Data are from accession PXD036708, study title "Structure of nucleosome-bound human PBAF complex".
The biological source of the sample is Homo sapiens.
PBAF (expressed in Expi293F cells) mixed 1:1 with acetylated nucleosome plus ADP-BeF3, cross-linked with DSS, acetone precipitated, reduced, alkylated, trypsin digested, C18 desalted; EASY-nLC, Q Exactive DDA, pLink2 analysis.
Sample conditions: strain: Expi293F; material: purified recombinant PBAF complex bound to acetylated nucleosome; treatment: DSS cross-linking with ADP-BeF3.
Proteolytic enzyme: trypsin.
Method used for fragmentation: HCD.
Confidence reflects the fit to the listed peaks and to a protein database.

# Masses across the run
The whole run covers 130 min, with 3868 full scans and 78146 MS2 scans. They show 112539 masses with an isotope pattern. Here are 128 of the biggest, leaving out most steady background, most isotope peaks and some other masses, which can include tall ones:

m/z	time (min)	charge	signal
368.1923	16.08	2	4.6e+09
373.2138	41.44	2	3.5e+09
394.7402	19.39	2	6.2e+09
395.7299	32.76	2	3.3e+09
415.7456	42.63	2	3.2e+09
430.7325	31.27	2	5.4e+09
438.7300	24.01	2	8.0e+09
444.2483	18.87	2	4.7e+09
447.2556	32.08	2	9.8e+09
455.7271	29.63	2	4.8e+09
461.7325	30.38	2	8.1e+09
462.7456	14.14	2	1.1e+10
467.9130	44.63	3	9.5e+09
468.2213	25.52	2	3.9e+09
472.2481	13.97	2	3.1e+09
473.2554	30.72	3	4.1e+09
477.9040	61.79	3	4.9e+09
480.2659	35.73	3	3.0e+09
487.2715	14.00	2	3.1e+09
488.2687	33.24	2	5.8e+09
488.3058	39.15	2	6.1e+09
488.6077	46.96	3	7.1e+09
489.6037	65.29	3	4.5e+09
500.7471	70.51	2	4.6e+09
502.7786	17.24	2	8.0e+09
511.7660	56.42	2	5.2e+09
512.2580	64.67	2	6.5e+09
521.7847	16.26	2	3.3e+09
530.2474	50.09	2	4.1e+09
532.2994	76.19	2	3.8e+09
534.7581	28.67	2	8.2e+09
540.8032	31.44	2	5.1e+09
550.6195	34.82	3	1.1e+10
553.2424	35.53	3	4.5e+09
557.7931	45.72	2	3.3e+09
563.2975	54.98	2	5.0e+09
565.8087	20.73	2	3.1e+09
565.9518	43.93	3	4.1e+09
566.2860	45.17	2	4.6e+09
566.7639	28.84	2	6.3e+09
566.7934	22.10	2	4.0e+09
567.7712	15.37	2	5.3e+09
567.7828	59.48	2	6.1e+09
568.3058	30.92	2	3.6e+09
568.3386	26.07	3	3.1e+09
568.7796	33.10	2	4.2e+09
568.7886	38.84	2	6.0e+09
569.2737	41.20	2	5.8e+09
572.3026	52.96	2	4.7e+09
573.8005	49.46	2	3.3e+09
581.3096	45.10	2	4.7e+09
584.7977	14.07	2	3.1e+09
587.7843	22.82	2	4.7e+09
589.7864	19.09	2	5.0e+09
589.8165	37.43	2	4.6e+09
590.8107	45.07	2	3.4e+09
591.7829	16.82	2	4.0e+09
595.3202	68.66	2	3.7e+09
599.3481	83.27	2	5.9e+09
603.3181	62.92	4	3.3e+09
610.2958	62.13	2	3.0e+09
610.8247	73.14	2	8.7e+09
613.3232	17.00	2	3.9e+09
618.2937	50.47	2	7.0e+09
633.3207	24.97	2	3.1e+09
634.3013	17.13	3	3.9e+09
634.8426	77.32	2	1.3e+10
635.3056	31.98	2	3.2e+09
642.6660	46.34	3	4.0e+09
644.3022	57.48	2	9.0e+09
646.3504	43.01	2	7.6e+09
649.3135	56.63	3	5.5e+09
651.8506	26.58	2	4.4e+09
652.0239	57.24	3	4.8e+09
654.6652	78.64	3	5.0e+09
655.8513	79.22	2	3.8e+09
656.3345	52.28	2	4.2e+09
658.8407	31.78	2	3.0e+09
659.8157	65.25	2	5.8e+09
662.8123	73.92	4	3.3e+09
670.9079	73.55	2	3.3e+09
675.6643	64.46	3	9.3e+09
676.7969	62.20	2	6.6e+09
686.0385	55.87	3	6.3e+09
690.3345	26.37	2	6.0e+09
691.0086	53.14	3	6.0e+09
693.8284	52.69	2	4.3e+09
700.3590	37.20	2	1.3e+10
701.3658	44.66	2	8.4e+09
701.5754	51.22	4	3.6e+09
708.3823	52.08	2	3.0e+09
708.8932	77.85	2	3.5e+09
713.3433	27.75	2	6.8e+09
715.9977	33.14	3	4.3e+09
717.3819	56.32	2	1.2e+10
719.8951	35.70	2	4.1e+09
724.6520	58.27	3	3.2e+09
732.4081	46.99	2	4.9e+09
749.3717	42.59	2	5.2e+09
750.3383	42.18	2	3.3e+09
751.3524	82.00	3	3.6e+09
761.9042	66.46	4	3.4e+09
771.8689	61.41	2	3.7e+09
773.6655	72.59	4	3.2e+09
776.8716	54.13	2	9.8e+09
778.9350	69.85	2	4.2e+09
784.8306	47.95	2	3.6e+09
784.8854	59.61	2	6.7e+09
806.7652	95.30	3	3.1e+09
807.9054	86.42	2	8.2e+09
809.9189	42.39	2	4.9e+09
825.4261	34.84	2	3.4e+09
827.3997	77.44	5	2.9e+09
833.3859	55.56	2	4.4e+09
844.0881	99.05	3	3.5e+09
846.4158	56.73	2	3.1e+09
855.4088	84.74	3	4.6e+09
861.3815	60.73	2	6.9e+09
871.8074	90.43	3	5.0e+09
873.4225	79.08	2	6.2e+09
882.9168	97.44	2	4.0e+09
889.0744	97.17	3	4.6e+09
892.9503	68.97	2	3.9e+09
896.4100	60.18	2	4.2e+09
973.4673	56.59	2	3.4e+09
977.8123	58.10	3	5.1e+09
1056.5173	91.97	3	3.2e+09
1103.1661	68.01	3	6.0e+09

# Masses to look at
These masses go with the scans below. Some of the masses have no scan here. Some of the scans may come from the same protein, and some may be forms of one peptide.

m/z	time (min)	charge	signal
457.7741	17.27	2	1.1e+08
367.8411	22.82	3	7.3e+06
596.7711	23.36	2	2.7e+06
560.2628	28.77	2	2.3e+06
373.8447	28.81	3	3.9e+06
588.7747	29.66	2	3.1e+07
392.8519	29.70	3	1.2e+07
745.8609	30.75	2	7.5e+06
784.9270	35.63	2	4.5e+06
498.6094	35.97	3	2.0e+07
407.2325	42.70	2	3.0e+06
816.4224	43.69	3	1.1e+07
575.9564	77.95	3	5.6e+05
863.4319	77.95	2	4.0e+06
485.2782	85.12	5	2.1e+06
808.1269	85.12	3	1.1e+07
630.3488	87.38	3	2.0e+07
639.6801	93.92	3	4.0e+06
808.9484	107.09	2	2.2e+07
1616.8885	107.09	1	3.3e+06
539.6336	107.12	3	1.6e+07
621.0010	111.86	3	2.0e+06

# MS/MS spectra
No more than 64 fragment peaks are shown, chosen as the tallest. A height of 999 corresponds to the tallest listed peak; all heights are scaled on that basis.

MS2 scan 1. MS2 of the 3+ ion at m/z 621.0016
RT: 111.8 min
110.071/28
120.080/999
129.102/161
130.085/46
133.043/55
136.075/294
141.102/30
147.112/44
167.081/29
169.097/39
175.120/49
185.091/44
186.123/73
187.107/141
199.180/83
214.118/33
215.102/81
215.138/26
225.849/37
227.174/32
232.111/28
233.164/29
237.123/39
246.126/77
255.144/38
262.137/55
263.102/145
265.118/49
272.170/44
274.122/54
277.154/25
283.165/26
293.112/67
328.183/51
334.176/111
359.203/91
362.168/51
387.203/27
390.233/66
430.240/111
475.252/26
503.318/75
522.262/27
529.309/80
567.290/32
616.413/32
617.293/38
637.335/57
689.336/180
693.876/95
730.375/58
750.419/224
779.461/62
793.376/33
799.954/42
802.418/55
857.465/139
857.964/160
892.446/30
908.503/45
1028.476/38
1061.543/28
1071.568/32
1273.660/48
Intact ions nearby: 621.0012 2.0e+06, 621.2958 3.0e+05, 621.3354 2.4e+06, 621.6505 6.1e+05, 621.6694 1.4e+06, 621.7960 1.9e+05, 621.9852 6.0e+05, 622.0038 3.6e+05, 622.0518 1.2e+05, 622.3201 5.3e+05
Peak labels:
imm(F): 120.080
y1-H2O: 129.102
y1-NH3: 130.085
imm(Y): 136.075
y1: 147.112
y3-NH3++: 187.107
internal-LL-CO: 199.180
internal-N(+0.98)V: 215.102
internal-LT: 215.138
internal-LL: 227.174
internal-TY-CO: 237.123
y2: 262.137
b2: 263.102
internal-TY: 265.118
internal-YI: 277.154
internal-YE: 293.112
internal-N(+0.98)VL: 328.183
a3: 334.176
b3: 362.168
y3: 390.233
b4: 475.252
y4: 503.318
y10++: 637.335
y11++: 693.876
y12++: 750.419
y6: 779.461
y13++: 799.954
y14++: 857.465
y14++ 13C: 857.964
y7: 908.503
y8: 1071.568
y10: 1273.660
Proposed sequence: FN(+0.98)VLLTTYEYIIKDK (confidence 0.99)
Protein: SWI/SNF-related matrix-associated actin-dependent regulator of chromatin subfamily A member 4 (SMARCA4, P51532) (or a close relative)

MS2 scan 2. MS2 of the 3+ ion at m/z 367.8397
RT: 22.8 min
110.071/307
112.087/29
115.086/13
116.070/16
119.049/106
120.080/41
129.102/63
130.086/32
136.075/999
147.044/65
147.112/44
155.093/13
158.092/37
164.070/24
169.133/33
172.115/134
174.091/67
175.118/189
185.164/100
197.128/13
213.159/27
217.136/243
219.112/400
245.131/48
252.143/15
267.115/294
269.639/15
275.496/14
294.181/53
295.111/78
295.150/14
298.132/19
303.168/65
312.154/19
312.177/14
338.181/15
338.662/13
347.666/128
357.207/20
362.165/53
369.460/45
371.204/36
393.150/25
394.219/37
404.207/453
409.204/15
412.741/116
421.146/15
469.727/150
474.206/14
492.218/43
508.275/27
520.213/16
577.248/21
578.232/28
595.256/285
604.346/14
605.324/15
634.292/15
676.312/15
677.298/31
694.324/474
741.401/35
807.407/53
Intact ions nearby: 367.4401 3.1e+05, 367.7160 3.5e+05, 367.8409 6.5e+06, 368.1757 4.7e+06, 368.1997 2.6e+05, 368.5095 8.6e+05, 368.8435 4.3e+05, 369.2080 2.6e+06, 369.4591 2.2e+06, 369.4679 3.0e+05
Peak labels:
imm(H): 110.071
imm(R-NH3): 112.087
imm(Y): 136.075
y1-NH3: 158.092
y1: 175.118
internal-IV-CO: 185.164
internal-IV: 213.159
internal-MI-CO: 217.136
internal-MI: 245.131
a2: 267.115
b2: 295.111
y2-NH3: 295.150
y5++: 298.132
y2: 312.177
y6-H2O++: 338.662
y6++: 347.666
parent-NH3+++: 362.165
y7++: 404.207
internal-D(-18.01)EGH: 421.146
y8++: 469.727
y5-H2O: 577.248
y5-NH3: 578.232
y5: 595.256
y6-H2O: 676.312
y6-NH3: 677.298
y6: 694.324
y7: 807.407
Proposed sequence: YMIVD(-18.01)EGHR (confidence 0.60); else YMIVDE(-18.01)GHR (confidence 0.25)
Protein: SWI/SNF-related matrix-associated actin-dependent regulator of chromatin subfamily A member 4 (SMARCA4, P51532) (or a close relative)

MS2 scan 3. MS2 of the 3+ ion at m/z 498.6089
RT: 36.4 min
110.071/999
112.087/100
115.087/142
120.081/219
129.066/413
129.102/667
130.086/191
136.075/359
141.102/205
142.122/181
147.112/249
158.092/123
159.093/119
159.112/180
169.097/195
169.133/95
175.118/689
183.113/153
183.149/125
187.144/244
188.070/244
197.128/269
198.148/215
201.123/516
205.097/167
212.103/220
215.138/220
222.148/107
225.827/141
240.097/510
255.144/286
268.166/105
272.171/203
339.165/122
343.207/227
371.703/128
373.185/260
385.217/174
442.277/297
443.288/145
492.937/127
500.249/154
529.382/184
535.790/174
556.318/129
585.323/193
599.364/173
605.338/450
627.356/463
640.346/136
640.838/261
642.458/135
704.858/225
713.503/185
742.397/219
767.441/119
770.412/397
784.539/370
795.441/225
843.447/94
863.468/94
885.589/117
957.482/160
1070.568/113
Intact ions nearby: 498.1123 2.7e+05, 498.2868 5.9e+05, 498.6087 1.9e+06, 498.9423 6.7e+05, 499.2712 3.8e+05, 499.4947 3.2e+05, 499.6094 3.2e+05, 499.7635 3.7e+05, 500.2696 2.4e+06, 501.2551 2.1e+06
Peak labels:
imm(H): 110.071
imm(R-NH3): 112.087
imm(Y): 136.075
y1-NH3: 158.092
a2: 169.133
y1: 175.118
b2: 197.128
y2-NH3: 255.144
internal-VAP: 268.166
y2: 272.171
y3: 343.207
y6++: 371.703
y4: 442.277
parent-NH3+++: 492.937
y9++: 535.790
y10++: 585.323
y5: 605.338
y11-H2O++: 640.346
y11-NH3++: 640.838
y6: 742.397
y7: 843.447
y8: 957.482
y9: 1070.568
Proposed sequence: LT(-18.01)QVLNTHYVAPR (confidence 0.40); else another sequence or form (confidence 0.60)
Protein: SWI/SNF-related matrix-associated actin-dependent regulator of chromatin subfamily A member 4 (SMARCA4, P51532) (or a close relative), if the peptide is right

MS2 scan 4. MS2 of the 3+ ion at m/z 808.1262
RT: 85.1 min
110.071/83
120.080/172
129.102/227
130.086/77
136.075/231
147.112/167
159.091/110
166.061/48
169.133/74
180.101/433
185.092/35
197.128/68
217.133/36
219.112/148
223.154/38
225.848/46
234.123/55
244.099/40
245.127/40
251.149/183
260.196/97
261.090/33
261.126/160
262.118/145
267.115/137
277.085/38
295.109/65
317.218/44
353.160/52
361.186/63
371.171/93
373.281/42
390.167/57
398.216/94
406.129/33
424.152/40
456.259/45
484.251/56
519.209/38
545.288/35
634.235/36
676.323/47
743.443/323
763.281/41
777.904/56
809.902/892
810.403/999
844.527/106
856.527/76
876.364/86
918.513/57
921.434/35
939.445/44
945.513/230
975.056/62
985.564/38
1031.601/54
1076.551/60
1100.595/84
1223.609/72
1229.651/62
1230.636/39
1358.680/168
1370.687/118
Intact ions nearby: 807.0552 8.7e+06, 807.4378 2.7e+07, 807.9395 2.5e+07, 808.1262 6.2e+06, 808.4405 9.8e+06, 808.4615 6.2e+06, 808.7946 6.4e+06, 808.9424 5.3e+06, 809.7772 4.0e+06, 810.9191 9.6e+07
Peak labels:
imm(H): 110.071
imm(F): 120.080
y1-H2O: 129.102
y1-NH3: 130.086
imm(Y): 136.075
y1: 147.112
a2: 234.123
b2: 262.118
b3: 361.186
b4-H2O: 456.259
y15++: 918.513
y16++: 975.056
y17++: 1031.601
Proposed sequence: FNVLLTTYEYIIKDKHILAK (confidence 0.90)
Protein: SWI/SNF-related matrix-associated actin-dependent regulator of chromatin subfamily A member 4 (SMARCA4, P51532) (or a close relative)

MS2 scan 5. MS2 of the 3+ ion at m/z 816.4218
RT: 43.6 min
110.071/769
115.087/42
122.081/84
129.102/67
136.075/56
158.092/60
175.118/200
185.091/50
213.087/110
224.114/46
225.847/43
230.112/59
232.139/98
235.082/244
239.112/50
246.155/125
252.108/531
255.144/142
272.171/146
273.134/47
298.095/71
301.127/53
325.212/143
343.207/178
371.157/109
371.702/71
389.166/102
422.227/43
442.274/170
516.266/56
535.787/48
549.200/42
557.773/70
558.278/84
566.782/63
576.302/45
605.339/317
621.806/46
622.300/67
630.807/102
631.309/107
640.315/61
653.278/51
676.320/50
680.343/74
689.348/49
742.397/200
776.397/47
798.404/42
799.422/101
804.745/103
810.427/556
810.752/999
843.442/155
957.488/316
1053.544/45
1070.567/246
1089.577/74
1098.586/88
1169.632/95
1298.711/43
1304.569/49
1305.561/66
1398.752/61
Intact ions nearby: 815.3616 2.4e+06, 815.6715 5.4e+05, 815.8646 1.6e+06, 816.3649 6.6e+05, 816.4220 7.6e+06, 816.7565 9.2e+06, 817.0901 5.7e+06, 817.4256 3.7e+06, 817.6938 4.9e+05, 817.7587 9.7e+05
Peak labels:
imm(H): 110.071
imm(Y): 136.075
y1-NH3: 158.092
y1: 175.118
internal-NH-CO: 224.114
internal-TQ: 230.112
internal-TH: 239.112
internal-NH: 252.108
y2-NH3: 255.144
y2: 272.171
internal-HY-CO: 273.134
internal-HC(+57.02): 298.095
internal-HY: 301.127
y3: 343.207
y6++: 371.702
internal-NHH: 389.166
y7++: 422.227
y4: 442.274
y9++: 535.787
internal-NHHC(+57.02): 549.200
b9-H2O++: 566.782
y5: 605.339
b10-H2O++: 630.807
b10-H2O++ 13C: 631.309
b11-H2O++: 680.343
b11++: 689.348
y6: 742.397
parent-NH3+++: 810.752
y7: 843.442
y8: 957.488
y9-NH3: 1053.544
y9: 1070.567
y10: 1169.632
y12: 1398.752
Proposed sequence: MKNHHC(+57.02)KLTQVLNTHYVAPR (confidence 0.99)
Protein: SWI/SNF-related matrix-associated actin-dependent regulator of chromatin subfamily A member 4 (SMARCA4, P51532) (or a close relative)

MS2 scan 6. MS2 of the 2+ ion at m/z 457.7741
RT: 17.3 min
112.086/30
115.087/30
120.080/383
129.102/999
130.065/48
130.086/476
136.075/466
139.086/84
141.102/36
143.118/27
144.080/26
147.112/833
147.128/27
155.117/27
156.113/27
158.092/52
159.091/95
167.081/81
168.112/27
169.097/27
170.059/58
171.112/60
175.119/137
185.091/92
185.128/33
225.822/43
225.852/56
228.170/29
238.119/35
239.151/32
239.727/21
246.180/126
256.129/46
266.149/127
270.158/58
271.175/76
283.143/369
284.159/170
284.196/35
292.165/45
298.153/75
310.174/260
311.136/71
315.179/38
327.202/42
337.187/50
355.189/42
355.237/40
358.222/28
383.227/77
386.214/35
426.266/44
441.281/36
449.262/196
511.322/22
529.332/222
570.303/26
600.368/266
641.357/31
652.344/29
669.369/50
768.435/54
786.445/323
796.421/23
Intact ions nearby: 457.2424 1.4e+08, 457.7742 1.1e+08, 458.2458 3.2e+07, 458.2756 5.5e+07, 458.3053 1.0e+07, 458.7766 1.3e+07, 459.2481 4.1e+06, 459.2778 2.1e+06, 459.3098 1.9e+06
Peak labels:
y1-H2O: 129.102
y1-NH3: 130.086
y1: 147.112
imm(W): 159.091
y2-H2O: 228.170
internal-APS-H2O: 238.119
y2: 246.180
internal-APS: 256.129
internal-PSV-H2O: 266.149
internal-PSV: 284.159
b2-NH3: 298.153
b2: 315.179
a3: 358.222
internal-PSVV: 383.227
b3: 386.214
parent-NH3++: 449.262
y5-H2O: 511.322
y5: 529.332
b5: 570.303
y6: 600.368
b6-NH3: 652.344
b6: 669.369
b7: 768.435
y7: 786.445
Proposed sequence: KWAPSVVK (confidence 0.99)
Protein: SWI/SNF-related matrix-associated actin-dependent regulator of chromatin subfamily A member 4 (SMARCA4, P51532) (or a close relative)

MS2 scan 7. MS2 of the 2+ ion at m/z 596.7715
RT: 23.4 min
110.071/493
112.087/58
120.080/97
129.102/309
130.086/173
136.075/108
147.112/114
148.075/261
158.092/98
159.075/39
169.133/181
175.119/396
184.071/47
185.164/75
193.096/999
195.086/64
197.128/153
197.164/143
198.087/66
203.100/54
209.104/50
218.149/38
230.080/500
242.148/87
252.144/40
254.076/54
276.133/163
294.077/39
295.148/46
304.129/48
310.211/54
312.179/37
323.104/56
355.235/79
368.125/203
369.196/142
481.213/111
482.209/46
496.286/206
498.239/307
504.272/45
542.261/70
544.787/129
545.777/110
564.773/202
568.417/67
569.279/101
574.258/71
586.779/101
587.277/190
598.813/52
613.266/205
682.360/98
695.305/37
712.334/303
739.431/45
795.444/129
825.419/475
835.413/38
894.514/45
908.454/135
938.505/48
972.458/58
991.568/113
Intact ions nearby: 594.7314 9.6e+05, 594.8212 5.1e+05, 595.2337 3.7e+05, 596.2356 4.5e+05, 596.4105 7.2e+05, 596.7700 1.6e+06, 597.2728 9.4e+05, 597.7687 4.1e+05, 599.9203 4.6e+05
Peak labels:
imm(H): 110.071
imm(R-NH3): 112.087
imm(Y): 136.075
y1-NH3: 158.092
y1: 175.119
a1: 193.096
internal-GH: 195.086
y2-NH3: 295.148
b2-CH4SO: 304.129
y2: 312.179
b2: 368.125
y3: 369.196
b3: 481.213
y4: 498.239
parent-CH4SO++: 564.773
y5: 613.266
b5: 695.305
y6: 712.334
y7: 825.419
y8-CH4SO: 908.454
y8: 972.458
Proposed sequence: (+57.02)-YM(+15.99)IVDEGHR (confidence 0.90)
Protein: SWI/SNF-related matrix-associated actin-dependent regulator of chromatin subfamily A member 4 (SMARCA4, P51532) (or a close relative)

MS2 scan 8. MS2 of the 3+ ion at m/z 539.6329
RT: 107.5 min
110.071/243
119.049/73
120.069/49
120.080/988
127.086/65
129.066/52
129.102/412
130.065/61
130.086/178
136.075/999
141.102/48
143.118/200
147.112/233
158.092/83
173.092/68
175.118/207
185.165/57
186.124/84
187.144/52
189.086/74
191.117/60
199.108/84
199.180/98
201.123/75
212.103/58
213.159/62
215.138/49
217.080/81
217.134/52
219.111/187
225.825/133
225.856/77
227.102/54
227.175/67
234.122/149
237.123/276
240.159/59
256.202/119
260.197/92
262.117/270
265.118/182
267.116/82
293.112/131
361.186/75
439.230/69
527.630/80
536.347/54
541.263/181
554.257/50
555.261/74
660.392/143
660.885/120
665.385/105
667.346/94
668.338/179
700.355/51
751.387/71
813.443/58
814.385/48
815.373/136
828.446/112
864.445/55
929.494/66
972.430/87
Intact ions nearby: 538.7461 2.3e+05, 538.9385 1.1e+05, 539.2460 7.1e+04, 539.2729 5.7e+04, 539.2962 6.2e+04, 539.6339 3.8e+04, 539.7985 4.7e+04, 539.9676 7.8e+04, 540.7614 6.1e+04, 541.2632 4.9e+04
Against scan 4, the neutral mass is about 805.48 Da lighter. Shared peaks include that scan's b2, b3 and y1.
Peak labels:
imm(F): 120.080
y1-H2O: 129.102
y1-NH3: 130.086
imm(Y): 136.075
y1: 147.112
y3++: 187.144
a2: 234.122
y2: 260.197
b2: 262.117
b3: 361.186
y4: 536.347
y5: 665.385
y6: 828.446
y7: 929.494
Proposed sequence: FNVLLTTYEYIIK (confidence 0.99)
Protein: SWI/SNF-related matrix-associated actin-dependent regulator of chromatin subfamily A member 4 (SMARCA4, P51532) (or a close relative)

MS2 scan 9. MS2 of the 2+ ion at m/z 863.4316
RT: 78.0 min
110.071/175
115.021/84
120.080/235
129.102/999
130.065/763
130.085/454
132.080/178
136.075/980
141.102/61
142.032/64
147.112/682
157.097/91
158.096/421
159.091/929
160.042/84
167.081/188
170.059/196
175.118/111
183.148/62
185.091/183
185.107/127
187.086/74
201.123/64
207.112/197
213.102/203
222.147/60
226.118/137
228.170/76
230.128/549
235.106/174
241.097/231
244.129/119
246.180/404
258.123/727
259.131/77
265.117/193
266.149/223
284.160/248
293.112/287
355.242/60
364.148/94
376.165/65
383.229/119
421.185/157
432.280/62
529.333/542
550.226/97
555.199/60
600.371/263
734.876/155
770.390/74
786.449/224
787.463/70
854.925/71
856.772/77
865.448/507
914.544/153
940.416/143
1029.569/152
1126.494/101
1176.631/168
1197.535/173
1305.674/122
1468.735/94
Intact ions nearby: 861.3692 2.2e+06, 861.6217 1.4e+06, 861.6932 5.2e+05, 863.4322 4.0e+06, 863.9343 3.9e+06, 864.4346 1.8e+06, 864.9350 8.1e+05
Compared with scan 6, this peptide measures about 811.32 Da heavier. The peaks in common include that scan's y1, y2, y5, y6 and y7. Moved by the same mass: scan 6's b2 to 1126.494 (b8 here), b3 to 1197.535 (b9 here).
Peak labels:
imm(F): 120.080
y1-H2O: 129.102
y1-NH3: 130.085
imm(Y): 136.075
y1: 147.112
internal-PS-CO: 157.097
imm(W): 159.091
internal-PS-H2O: 167.081
internal-PS: 185.091
internal-AY-CO: 207.112
y2-H2O: 228.170
a2: 230.128
internal-AY: 235.106
internal-DK: 244.129
y2: 246.180
b2: 258.123
internal-YE-CO: 265.117
internal-PSV-H2O: 266.149
internal-PSV: 284.160
internal-YE: 293.112
internal-AYE: 364.148
internal-PSVV: 383.229
b3: 421.185
y4: 432.280
y5: 529.333
b4: 550.226
y6: 600.371
y12++: 734.876
y13++: 770.390
y7: 786.449
parent-NH3++: 854.925
y8: 914.544
b7: 940.416
y9: 1029.569
b8: 1126.494
y10: 1176.631
b9: 1197.535
y11: 1305.674
y12: 1468.735
Proposed sequence: WAYEFDKWAPSVVK (confidence 0.99)
Protein: SWI/SNF-related matrix-associated actin-dependent regulator of chromatin subfamily A member 4 (SMARCA4, P51532)

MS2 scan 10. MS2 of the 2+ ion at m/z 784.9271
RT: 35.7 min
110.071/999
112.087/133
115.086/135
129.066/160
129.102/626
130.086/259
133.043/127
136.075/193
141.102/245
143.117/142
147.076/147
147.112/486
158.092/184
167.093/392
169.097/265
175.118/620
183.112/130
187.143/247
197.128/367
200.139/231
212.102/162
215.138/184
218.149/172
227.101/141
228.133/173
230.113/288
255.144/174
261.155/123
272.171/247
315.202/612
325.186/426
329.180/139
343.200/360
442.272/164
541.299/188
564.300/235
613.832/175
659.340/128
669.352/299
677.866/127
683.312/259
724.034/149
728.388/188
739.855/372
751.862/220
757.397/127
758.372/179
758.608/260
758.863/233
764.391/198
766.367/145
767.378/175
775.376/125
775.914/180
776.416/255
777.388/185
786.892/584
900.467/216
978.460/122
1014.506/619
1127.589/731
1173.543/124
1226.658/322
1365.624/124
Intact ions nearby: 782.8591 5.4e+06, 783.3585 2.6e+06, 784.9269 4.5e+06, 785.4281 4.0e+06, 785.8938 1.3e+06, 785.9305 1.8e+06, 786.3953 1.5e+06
Peak labels:
imm(H): 110.071
imm(R-NH3): 112.087
imm(Y): 136.075
internal-AP-CO: 141.102
y1-NH3: 158.092
internal-AP: 169.097
y1: 175.118
a2: 187.143
b2-H2O: 197.128
internal-QV-CO: 200.139
internal-TQ-H2O: 212.102
b2: 215.138
internal-QV: 228.133
internal-TQ: 230.113
y2-NH3: 255.144
y2: 272.171
a3: 315.202
b3-H2O: 325.186
internal-TQV: 329.180
b3: 343.200
b4: 442.272
b9++: 564.300
b10++: 613.832
y11-NH3++: 669.352
y11++: 677.866
y12++: 728.388
parent-H2O++: 775.914
parent-NH3++: 776.416
y7: 900.467
y8: 1014.506
b9: 1127.589
b10: 1226.658
Proposed sequence: LTQVLNTH(+57.02)YVAPR (confidence 0.65); else another sequence or form (confidence 0.35)
Protein: SWI/SNF-related matrix-associated actin-dependent regulator of chromatin subfamily A member 4 (SMARCA4, P51532) (or a close relative), if the peptide is right

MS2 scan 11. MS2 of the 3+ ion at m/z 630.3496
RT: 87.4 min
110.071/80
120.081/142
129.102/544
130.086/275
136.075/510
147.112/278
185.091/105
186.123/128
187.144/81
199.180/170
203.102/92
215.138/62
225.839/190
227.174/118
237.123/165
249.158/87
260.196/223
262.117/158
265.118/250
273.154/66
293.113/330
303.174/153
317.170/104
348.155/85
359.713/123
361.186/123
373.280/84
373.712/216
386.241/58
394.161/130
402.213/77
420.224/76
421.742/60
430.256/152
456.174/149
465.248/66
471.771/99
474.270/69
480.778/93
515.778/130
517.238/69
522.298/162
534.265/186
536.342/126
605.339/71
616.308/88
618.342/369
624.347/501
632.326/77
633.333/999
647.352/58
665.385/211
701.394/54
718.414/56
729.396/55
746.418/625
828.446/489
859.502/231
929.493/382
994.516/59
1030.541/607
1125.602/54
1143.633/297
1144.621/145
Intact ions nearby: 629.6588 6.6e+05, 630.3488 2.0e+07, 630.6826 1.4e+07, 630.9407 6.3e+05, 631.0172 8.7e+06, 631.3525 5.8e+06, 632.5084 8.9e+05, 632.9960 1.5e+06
Compared with scan 8, the neutral mass is about 272.15 Da heavier. The peaks in common include that scan's y1, y2, y3++, y4, y5, y6 and y7. Moved by the same mass: scan 8's b2 to 534.265 (b5 here), b3 to 633.333 (b6 here).
Peak labels:
imm(F): 120.081
y1-H2O: 129.102
y1-NH3: 130.086
imm(Y): 136.075
y1: 147.112
internal-TT-H2O: 185.091
internal-GK: 186.123
y3++: 187.144
internal-LL-CO: 199.180
internal-TT: 203.102
internal-LT: 215.138
internal-LL: 227.174
internal-TY-CO: 237.123
y2: 260.196
internal-FN: 262.117
internal-TY: 265.118
b3: 273.154
internal-YE: 293.113
b6++: 317.170
internal-FNV: 361.186
y3: 373.280
b7++: 373.712
internal-TYE: 394.161
b4-H2O: 402.213
b4: 420.224
b8-NH3++: 421.742
b8++: 430.256
internal-YEY: 456.174
y7++: 465.248
b9-H2O++: 471.771
internal-FNVL: 474.270
b9++: 480.778
y8++: 515.778
b5-NH3: 517.238
b10-H2O++: 522.298
b5: 534.265
y4: 536.342
a6: 605.339
b6-NH3: 616.308
parent-H2O+++: 624.347
b6: 633.333
y5: 665.385
b7-NH3: 729.396
b7: 746.418
y6: 828.446
b8: 859.502
y7: 929.493
y8: 1030.541
y9-H2O: 1125.602
y9: 1143.633
Proposed sequence: SGKFNVLLTTYEYIIK (confidence 0.99)
Protein: SWI/SNF-related matrix-associated actin-dependent regulator of chromatin subfamily A member 4 (SMARCA4, P51532) (or a close relative)

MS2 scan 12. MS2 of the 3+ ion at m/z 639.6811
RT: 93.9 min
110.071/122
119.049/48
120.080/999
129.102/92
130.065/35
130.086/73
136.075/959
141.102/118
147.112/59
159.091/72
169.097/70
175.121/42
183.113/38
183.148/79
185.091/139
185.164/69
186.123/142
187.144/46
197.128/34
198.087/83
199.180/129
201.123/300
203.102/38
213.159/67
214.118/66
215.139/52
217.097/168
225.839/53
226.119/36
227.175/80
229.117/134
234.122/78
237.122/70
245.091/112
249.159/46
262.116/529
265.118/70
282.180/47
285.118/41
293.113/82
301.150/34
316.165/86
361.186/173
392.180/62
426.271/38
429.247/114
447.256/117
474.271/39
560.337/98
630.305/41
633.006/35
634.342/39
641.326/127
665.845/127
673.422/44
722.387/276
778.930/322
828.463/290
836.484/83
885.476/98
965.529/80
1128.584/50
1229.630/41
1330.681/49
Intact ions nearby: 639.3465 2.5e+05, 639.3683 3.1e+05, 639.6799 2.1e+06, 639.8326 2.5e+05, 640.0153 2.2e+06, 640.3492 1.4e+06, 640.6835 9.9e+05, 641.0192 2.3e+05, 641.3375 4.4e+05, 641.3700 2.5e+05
Peak labels:
imm(F): 120.080
y1-H2O: 129.102
y1-NH3: 130.086
imm(Y): 136.075
y1: 147.112
internal-TT-H2O: 185.091
internal-VL-CO: 185.164
internal-NV-CO: 186.123
internal-LT-CO: 187.144
internal-LT-H2O: 197.128
internal-LL-CO: 199.180
internal-TT: 203.102
internal-VL: 213.159
internal-NV: 214.118
internal-LT: 215.139
internal-LL: 227.175
a2: 234.122
internal-TY-CO: 237.122
b2-NH3: 245.091
b2: 262.116
internal-TY: 265.118
internal-YE: 293.113
y2-H2O: 301.150
b3: 361.186
y3-H2O: 429.247
y3: 447.256
b4: 474.271
y4: 560.337
y10++: 665.845
y5: 673.422
y11++: 722.387
y12++: 778.930
y13++: 828.463
y6: 836.484
y14++: 885.476
y7: 965.529
y8: 1128.584
y9: 1229.630
y10: 1330.681
Proposed sequence: FNVLLTTYEYIIKD(+57.02)K (confidence 0.45); else FNVLLTTYEYIIK(+57.02)DK (confidence 0.25); else another sequence or form (confidence 0.30)
Protein: SWI/SNF-related matrix-associated actin-dependent regulator of chromatin subfamily A member 4 (SMARCA4, P51532) (or a close relative), if the peptide is right

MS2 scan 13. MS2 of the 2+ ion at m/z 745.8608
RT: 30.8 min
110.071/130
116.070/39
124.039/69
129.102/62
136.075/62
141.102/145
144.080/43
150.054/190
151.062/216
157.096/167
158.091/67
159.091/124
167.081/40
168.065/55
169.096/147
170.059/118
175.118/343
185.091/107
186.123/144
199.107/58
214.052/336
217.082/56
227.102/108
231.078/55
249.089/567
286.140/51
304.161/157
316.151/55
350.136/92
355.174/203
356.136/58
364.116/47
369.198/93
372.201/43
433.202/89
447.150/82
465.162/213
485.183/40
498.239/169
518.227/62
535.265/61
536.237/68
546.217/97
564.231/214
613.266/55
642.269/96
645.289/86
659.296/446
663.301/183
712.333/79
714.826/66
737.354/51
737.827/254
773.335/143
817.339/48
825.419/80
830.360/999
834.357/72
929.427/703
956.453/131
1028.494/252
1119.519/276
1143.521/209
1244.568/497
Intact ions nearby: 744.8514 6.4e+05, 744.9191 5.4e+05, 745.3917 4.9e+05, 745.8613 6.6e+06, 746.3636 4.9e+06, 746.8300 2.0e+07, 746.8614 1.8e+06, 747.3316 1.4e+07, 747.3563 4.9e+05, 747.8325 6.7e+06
Compared with scan 7, the neutral mass is about 298.18 Da heavier. The peaks in common include that scan's y1, y3, y4, y5, y6 and y7.
Peak labels:
imm(H): 110.071
imm(Y): 136.075
y1-NH3: 158.091
imm(W): 159.091
y1: 175.118
b2-NH3: 355.174
y3: 369.198
b2: 372.201
y4: 498.239
b3: 535.265
y5: 613.266
y6: 712.333
parent-NH3++: 737.354
y7: 825.419
y8: 956.453
y9: 1119.519
Proposed sequence: WK(+57.02)YMIVDEGHR (confidence 0.50); else (+57.02)-WKYMIVDEGHR (confidence 0.20); else another sequence or form (confidence 0.30)
Protein: SWI/SNF-related matrix-associated actin-dependent regulator of chromatin subfamily A member 4 (SMARCA4, P51532) (or a close relative), if the peptide is right

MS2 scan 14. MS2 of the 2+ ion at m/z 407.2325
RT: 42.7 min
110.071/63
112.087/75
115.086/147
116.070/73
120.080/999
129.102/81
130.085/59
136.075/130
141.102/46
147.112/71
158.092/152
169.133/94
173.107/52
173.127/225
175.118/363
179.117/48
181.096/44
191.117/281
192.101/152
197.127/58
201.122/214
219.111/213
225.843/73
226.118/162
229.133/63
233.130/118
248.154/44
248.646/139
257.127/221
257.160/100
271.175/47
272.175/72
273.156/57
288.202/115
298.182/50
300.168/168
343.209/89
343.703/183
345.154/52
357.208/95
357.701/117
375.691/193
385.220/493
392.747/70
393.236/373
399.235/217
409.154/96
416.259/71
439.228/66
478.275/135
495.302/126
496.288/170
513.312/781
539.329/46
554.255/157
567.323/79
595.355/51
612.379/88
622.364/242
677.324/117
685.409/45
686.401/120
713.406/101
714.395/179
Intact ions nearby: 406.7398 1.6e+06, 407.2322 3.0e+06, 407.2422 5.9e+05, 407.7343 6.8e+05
Peak labels: none
Proposed sequence: no reliable match

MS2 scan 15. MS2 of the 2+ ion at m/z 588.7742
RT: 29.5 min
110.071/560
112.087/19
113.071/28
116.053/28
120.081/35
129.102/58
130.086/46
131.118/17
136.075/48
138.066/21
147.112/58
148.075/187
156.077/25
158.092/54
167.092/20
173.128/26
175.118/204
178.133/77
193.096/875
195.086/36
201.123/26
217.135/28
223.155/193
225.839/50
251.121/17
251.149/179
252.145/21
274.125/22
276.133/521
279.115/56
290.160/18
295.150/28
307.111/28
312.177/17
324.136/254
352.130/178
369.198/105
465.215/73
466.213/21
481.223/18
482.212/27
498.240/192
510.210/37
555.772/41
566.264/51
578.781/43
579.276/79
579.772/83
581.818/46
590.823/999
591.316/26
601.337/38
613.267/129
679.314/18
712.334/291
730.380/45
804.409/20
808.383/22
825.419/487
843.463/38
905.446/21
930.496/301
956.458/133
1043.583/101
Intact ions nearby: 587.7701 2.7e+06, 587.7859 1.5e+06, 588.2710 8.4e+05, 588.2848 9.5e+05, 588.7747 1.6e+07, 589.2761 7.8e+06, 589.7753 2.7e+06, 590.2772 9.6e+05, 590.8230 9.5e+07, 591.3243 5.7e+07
Against scan 7, this peptide measures about 15.99 Da lighter. Recurring here: scan 7's y1, y2, y3, y4, y5, y6 and y7. Moved by the same mass: scan 7's b2 to 352.130, b3 to 465.215, b5 to 679.314, y8 to 956.458.
Peak labels:
imm(H): 110.071
imm(R-NH3): 112.087
imm(Y): 136.075
y1-NH3: 158.092
internal-GH-CO: 167.092
y1: 175.118
a1: 193.096
internal-GH: 195.086
y2-NH3: 295.150
y2: 312.177
a2: 324.136
b2: 352.130
y3: 369.198
b3: 465.215
y4: 498.240
parent-H2O++: 579.772
y5: 613.267
b5: 679.314
y6: 712.334
y7: 825.419
y8: 956.458
Proposed sequence: (+57.02)-YMIVDEGHR (confidence 0.85); else another sequence or form (confidence 0.15)
Protein: SWI/SNF-related matrix-associated actin-dependent regulator of chromatin subfamily A member 4 (SMARCA4, P51532) (or a close relative)

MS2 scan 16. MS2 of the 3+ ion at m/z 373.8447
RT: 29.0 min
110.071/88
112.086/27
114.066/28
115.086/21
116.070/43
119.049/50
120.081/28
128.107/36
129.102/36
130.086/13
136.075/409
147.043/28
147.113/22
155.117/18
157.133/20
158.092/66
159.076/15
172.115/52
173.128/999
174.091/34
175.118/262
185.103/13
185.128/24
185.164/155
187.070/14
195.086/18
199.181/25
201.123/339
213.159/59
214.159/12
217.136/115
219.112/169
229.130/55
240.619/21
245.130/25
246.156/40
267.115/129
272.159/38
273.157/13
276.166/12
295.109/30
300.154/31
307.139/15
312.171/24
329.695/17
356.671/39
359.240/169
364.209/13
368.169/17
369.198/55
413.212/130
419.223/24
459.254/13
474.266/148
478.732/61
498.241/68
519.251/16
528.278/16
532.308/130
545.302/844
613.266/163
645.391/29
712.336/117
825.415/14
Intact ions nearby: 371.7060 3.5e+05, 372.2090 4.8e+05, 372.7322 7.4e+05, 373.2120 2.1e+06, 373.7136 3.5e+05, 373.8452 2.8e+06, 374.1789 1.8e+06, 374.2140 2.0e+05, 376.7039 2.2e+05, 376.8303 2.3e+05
Compared with scan 15, this peptide measures about 57.02 Da lighter. The peaks in common include that scan's y1, y3, y4, y5, y6 and y7. Moved by the same mass: that scan's b2 to 295.109.
Peak labels:
imm(H): 110.071
imm(R-NH3): 112.086
imm(Y): 136.075
y1-NH3: 158.092
y1: 175.118
y3++: 185.103
y4-H2O++: 240.619
a2: 267.115
b2: 295.109
y5++: 307.139
y6++: 356.671
parent-NH3+++: 368.169
y3: 369.198
y7++: 413.212
y8++: 478.732
y4: 498.241
y5: 613.266
y6: 712.336
y7: 825.415
Proposed sequence: YMIVDEGHR (confidence 0.99)
Protein: SWI/SNF-related matrix-associated actin-dependent regulator of chromatin subfamily A member 4 (SMARCA4, P51532) (or a close relative)

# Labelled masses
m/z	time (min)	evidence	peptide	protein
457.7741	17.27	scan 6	KWAPSVVK	SMARCA4 (or a close relative)
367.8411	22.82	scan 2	YMIVD(-18.01)EGHR (site uncertain)	SMARCA4 (or a close relative)
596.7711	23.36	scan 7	(+57.02)-YM(+15.99)IVDEGHR	SMARCA4 (or a close relative)
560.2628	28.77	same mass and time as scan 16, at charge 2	YMIVDEGHR	SMARCA4 (or a close relative)
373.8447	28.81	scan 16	YMIVDEGHR	SMARCA4 (or a close relative)
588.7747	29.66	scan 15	(+57.02)-YMIVDEGHR	SMARCA4 (or a close relative)
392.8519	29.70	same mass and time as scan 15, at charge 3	(+57.02)-YMIVDEGHR	SMARCA4 (or a close relative)
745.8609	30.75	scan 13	WK(+57.02)YMIVDEGHR (uncertain)	SMARCA4 (or a close relative), if the peptide is right
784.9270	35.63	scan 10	LTQVLNTH(+57.02)YVAPR (uncertain)	SMARCA4 (or a close relative), if the peptide is right
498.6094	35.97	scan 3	LT(-18.01)QVLNTHYVAPR (only a guess)	SMARCA4 (or a close relative), if the peptide is right
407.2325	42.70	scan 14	unlabelled	-
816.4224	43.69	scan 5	MKNHHC(+57.02)KLTQVLNTHYVAPR	SMARCA4 (or a close relative)
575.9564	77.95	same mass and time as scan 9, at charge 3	WAYEFDKWAPSVVK	SMARCA4
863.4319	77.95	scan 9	WAYEFDKWAPSVVK	SMARCA4
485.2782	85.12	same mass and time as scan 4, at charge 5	FNVLLTTYEYIIKDKHILAK	SMARCA4 (or a close relative)
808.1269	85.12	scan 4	FNVLLTTYEYIIKDKHILAK	SMARCA4 (or a close relative)
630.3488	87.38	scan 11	SGKFNVLLTTYEYIIK	SMARCA4 (or a close relative)
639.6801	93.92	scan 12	FNVLLTTYEYIIKD(+57.02)K (only a guess)	SMARCA4 (or a close relative), if the peptide is right
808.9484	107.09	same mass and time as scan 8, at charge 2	FNVLLTTYEYIIK	SMARCA4 (or a close relative)
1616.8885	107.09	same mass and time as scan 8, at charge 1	FNVLLTTYEYIIK	SMARCA4 (or a close relative)
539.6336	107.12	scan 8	FNVLLTTYEYIIK	SMARCA4 (or a close relative)
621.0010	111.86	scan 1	FN(+0.98)VLLTTYEYIIKDK	SMARCA4 (or a close relative)

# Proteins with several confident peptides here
- Scans 1, 2, 4, 5, 6, 7, 8, 9, 11, 15 and 16: 8 peptides of SWI/SNF-related matrix-associated actin-dependent regulator of chromatin subfamily A member 4 (SMARCA4, P51532). These scans cover residues 818-831, 850-872 and 877-905 of its 1647 residues. 7 of the peptides could also come from a close relative. Scans 3, 10, 12 and 13 may belong here too.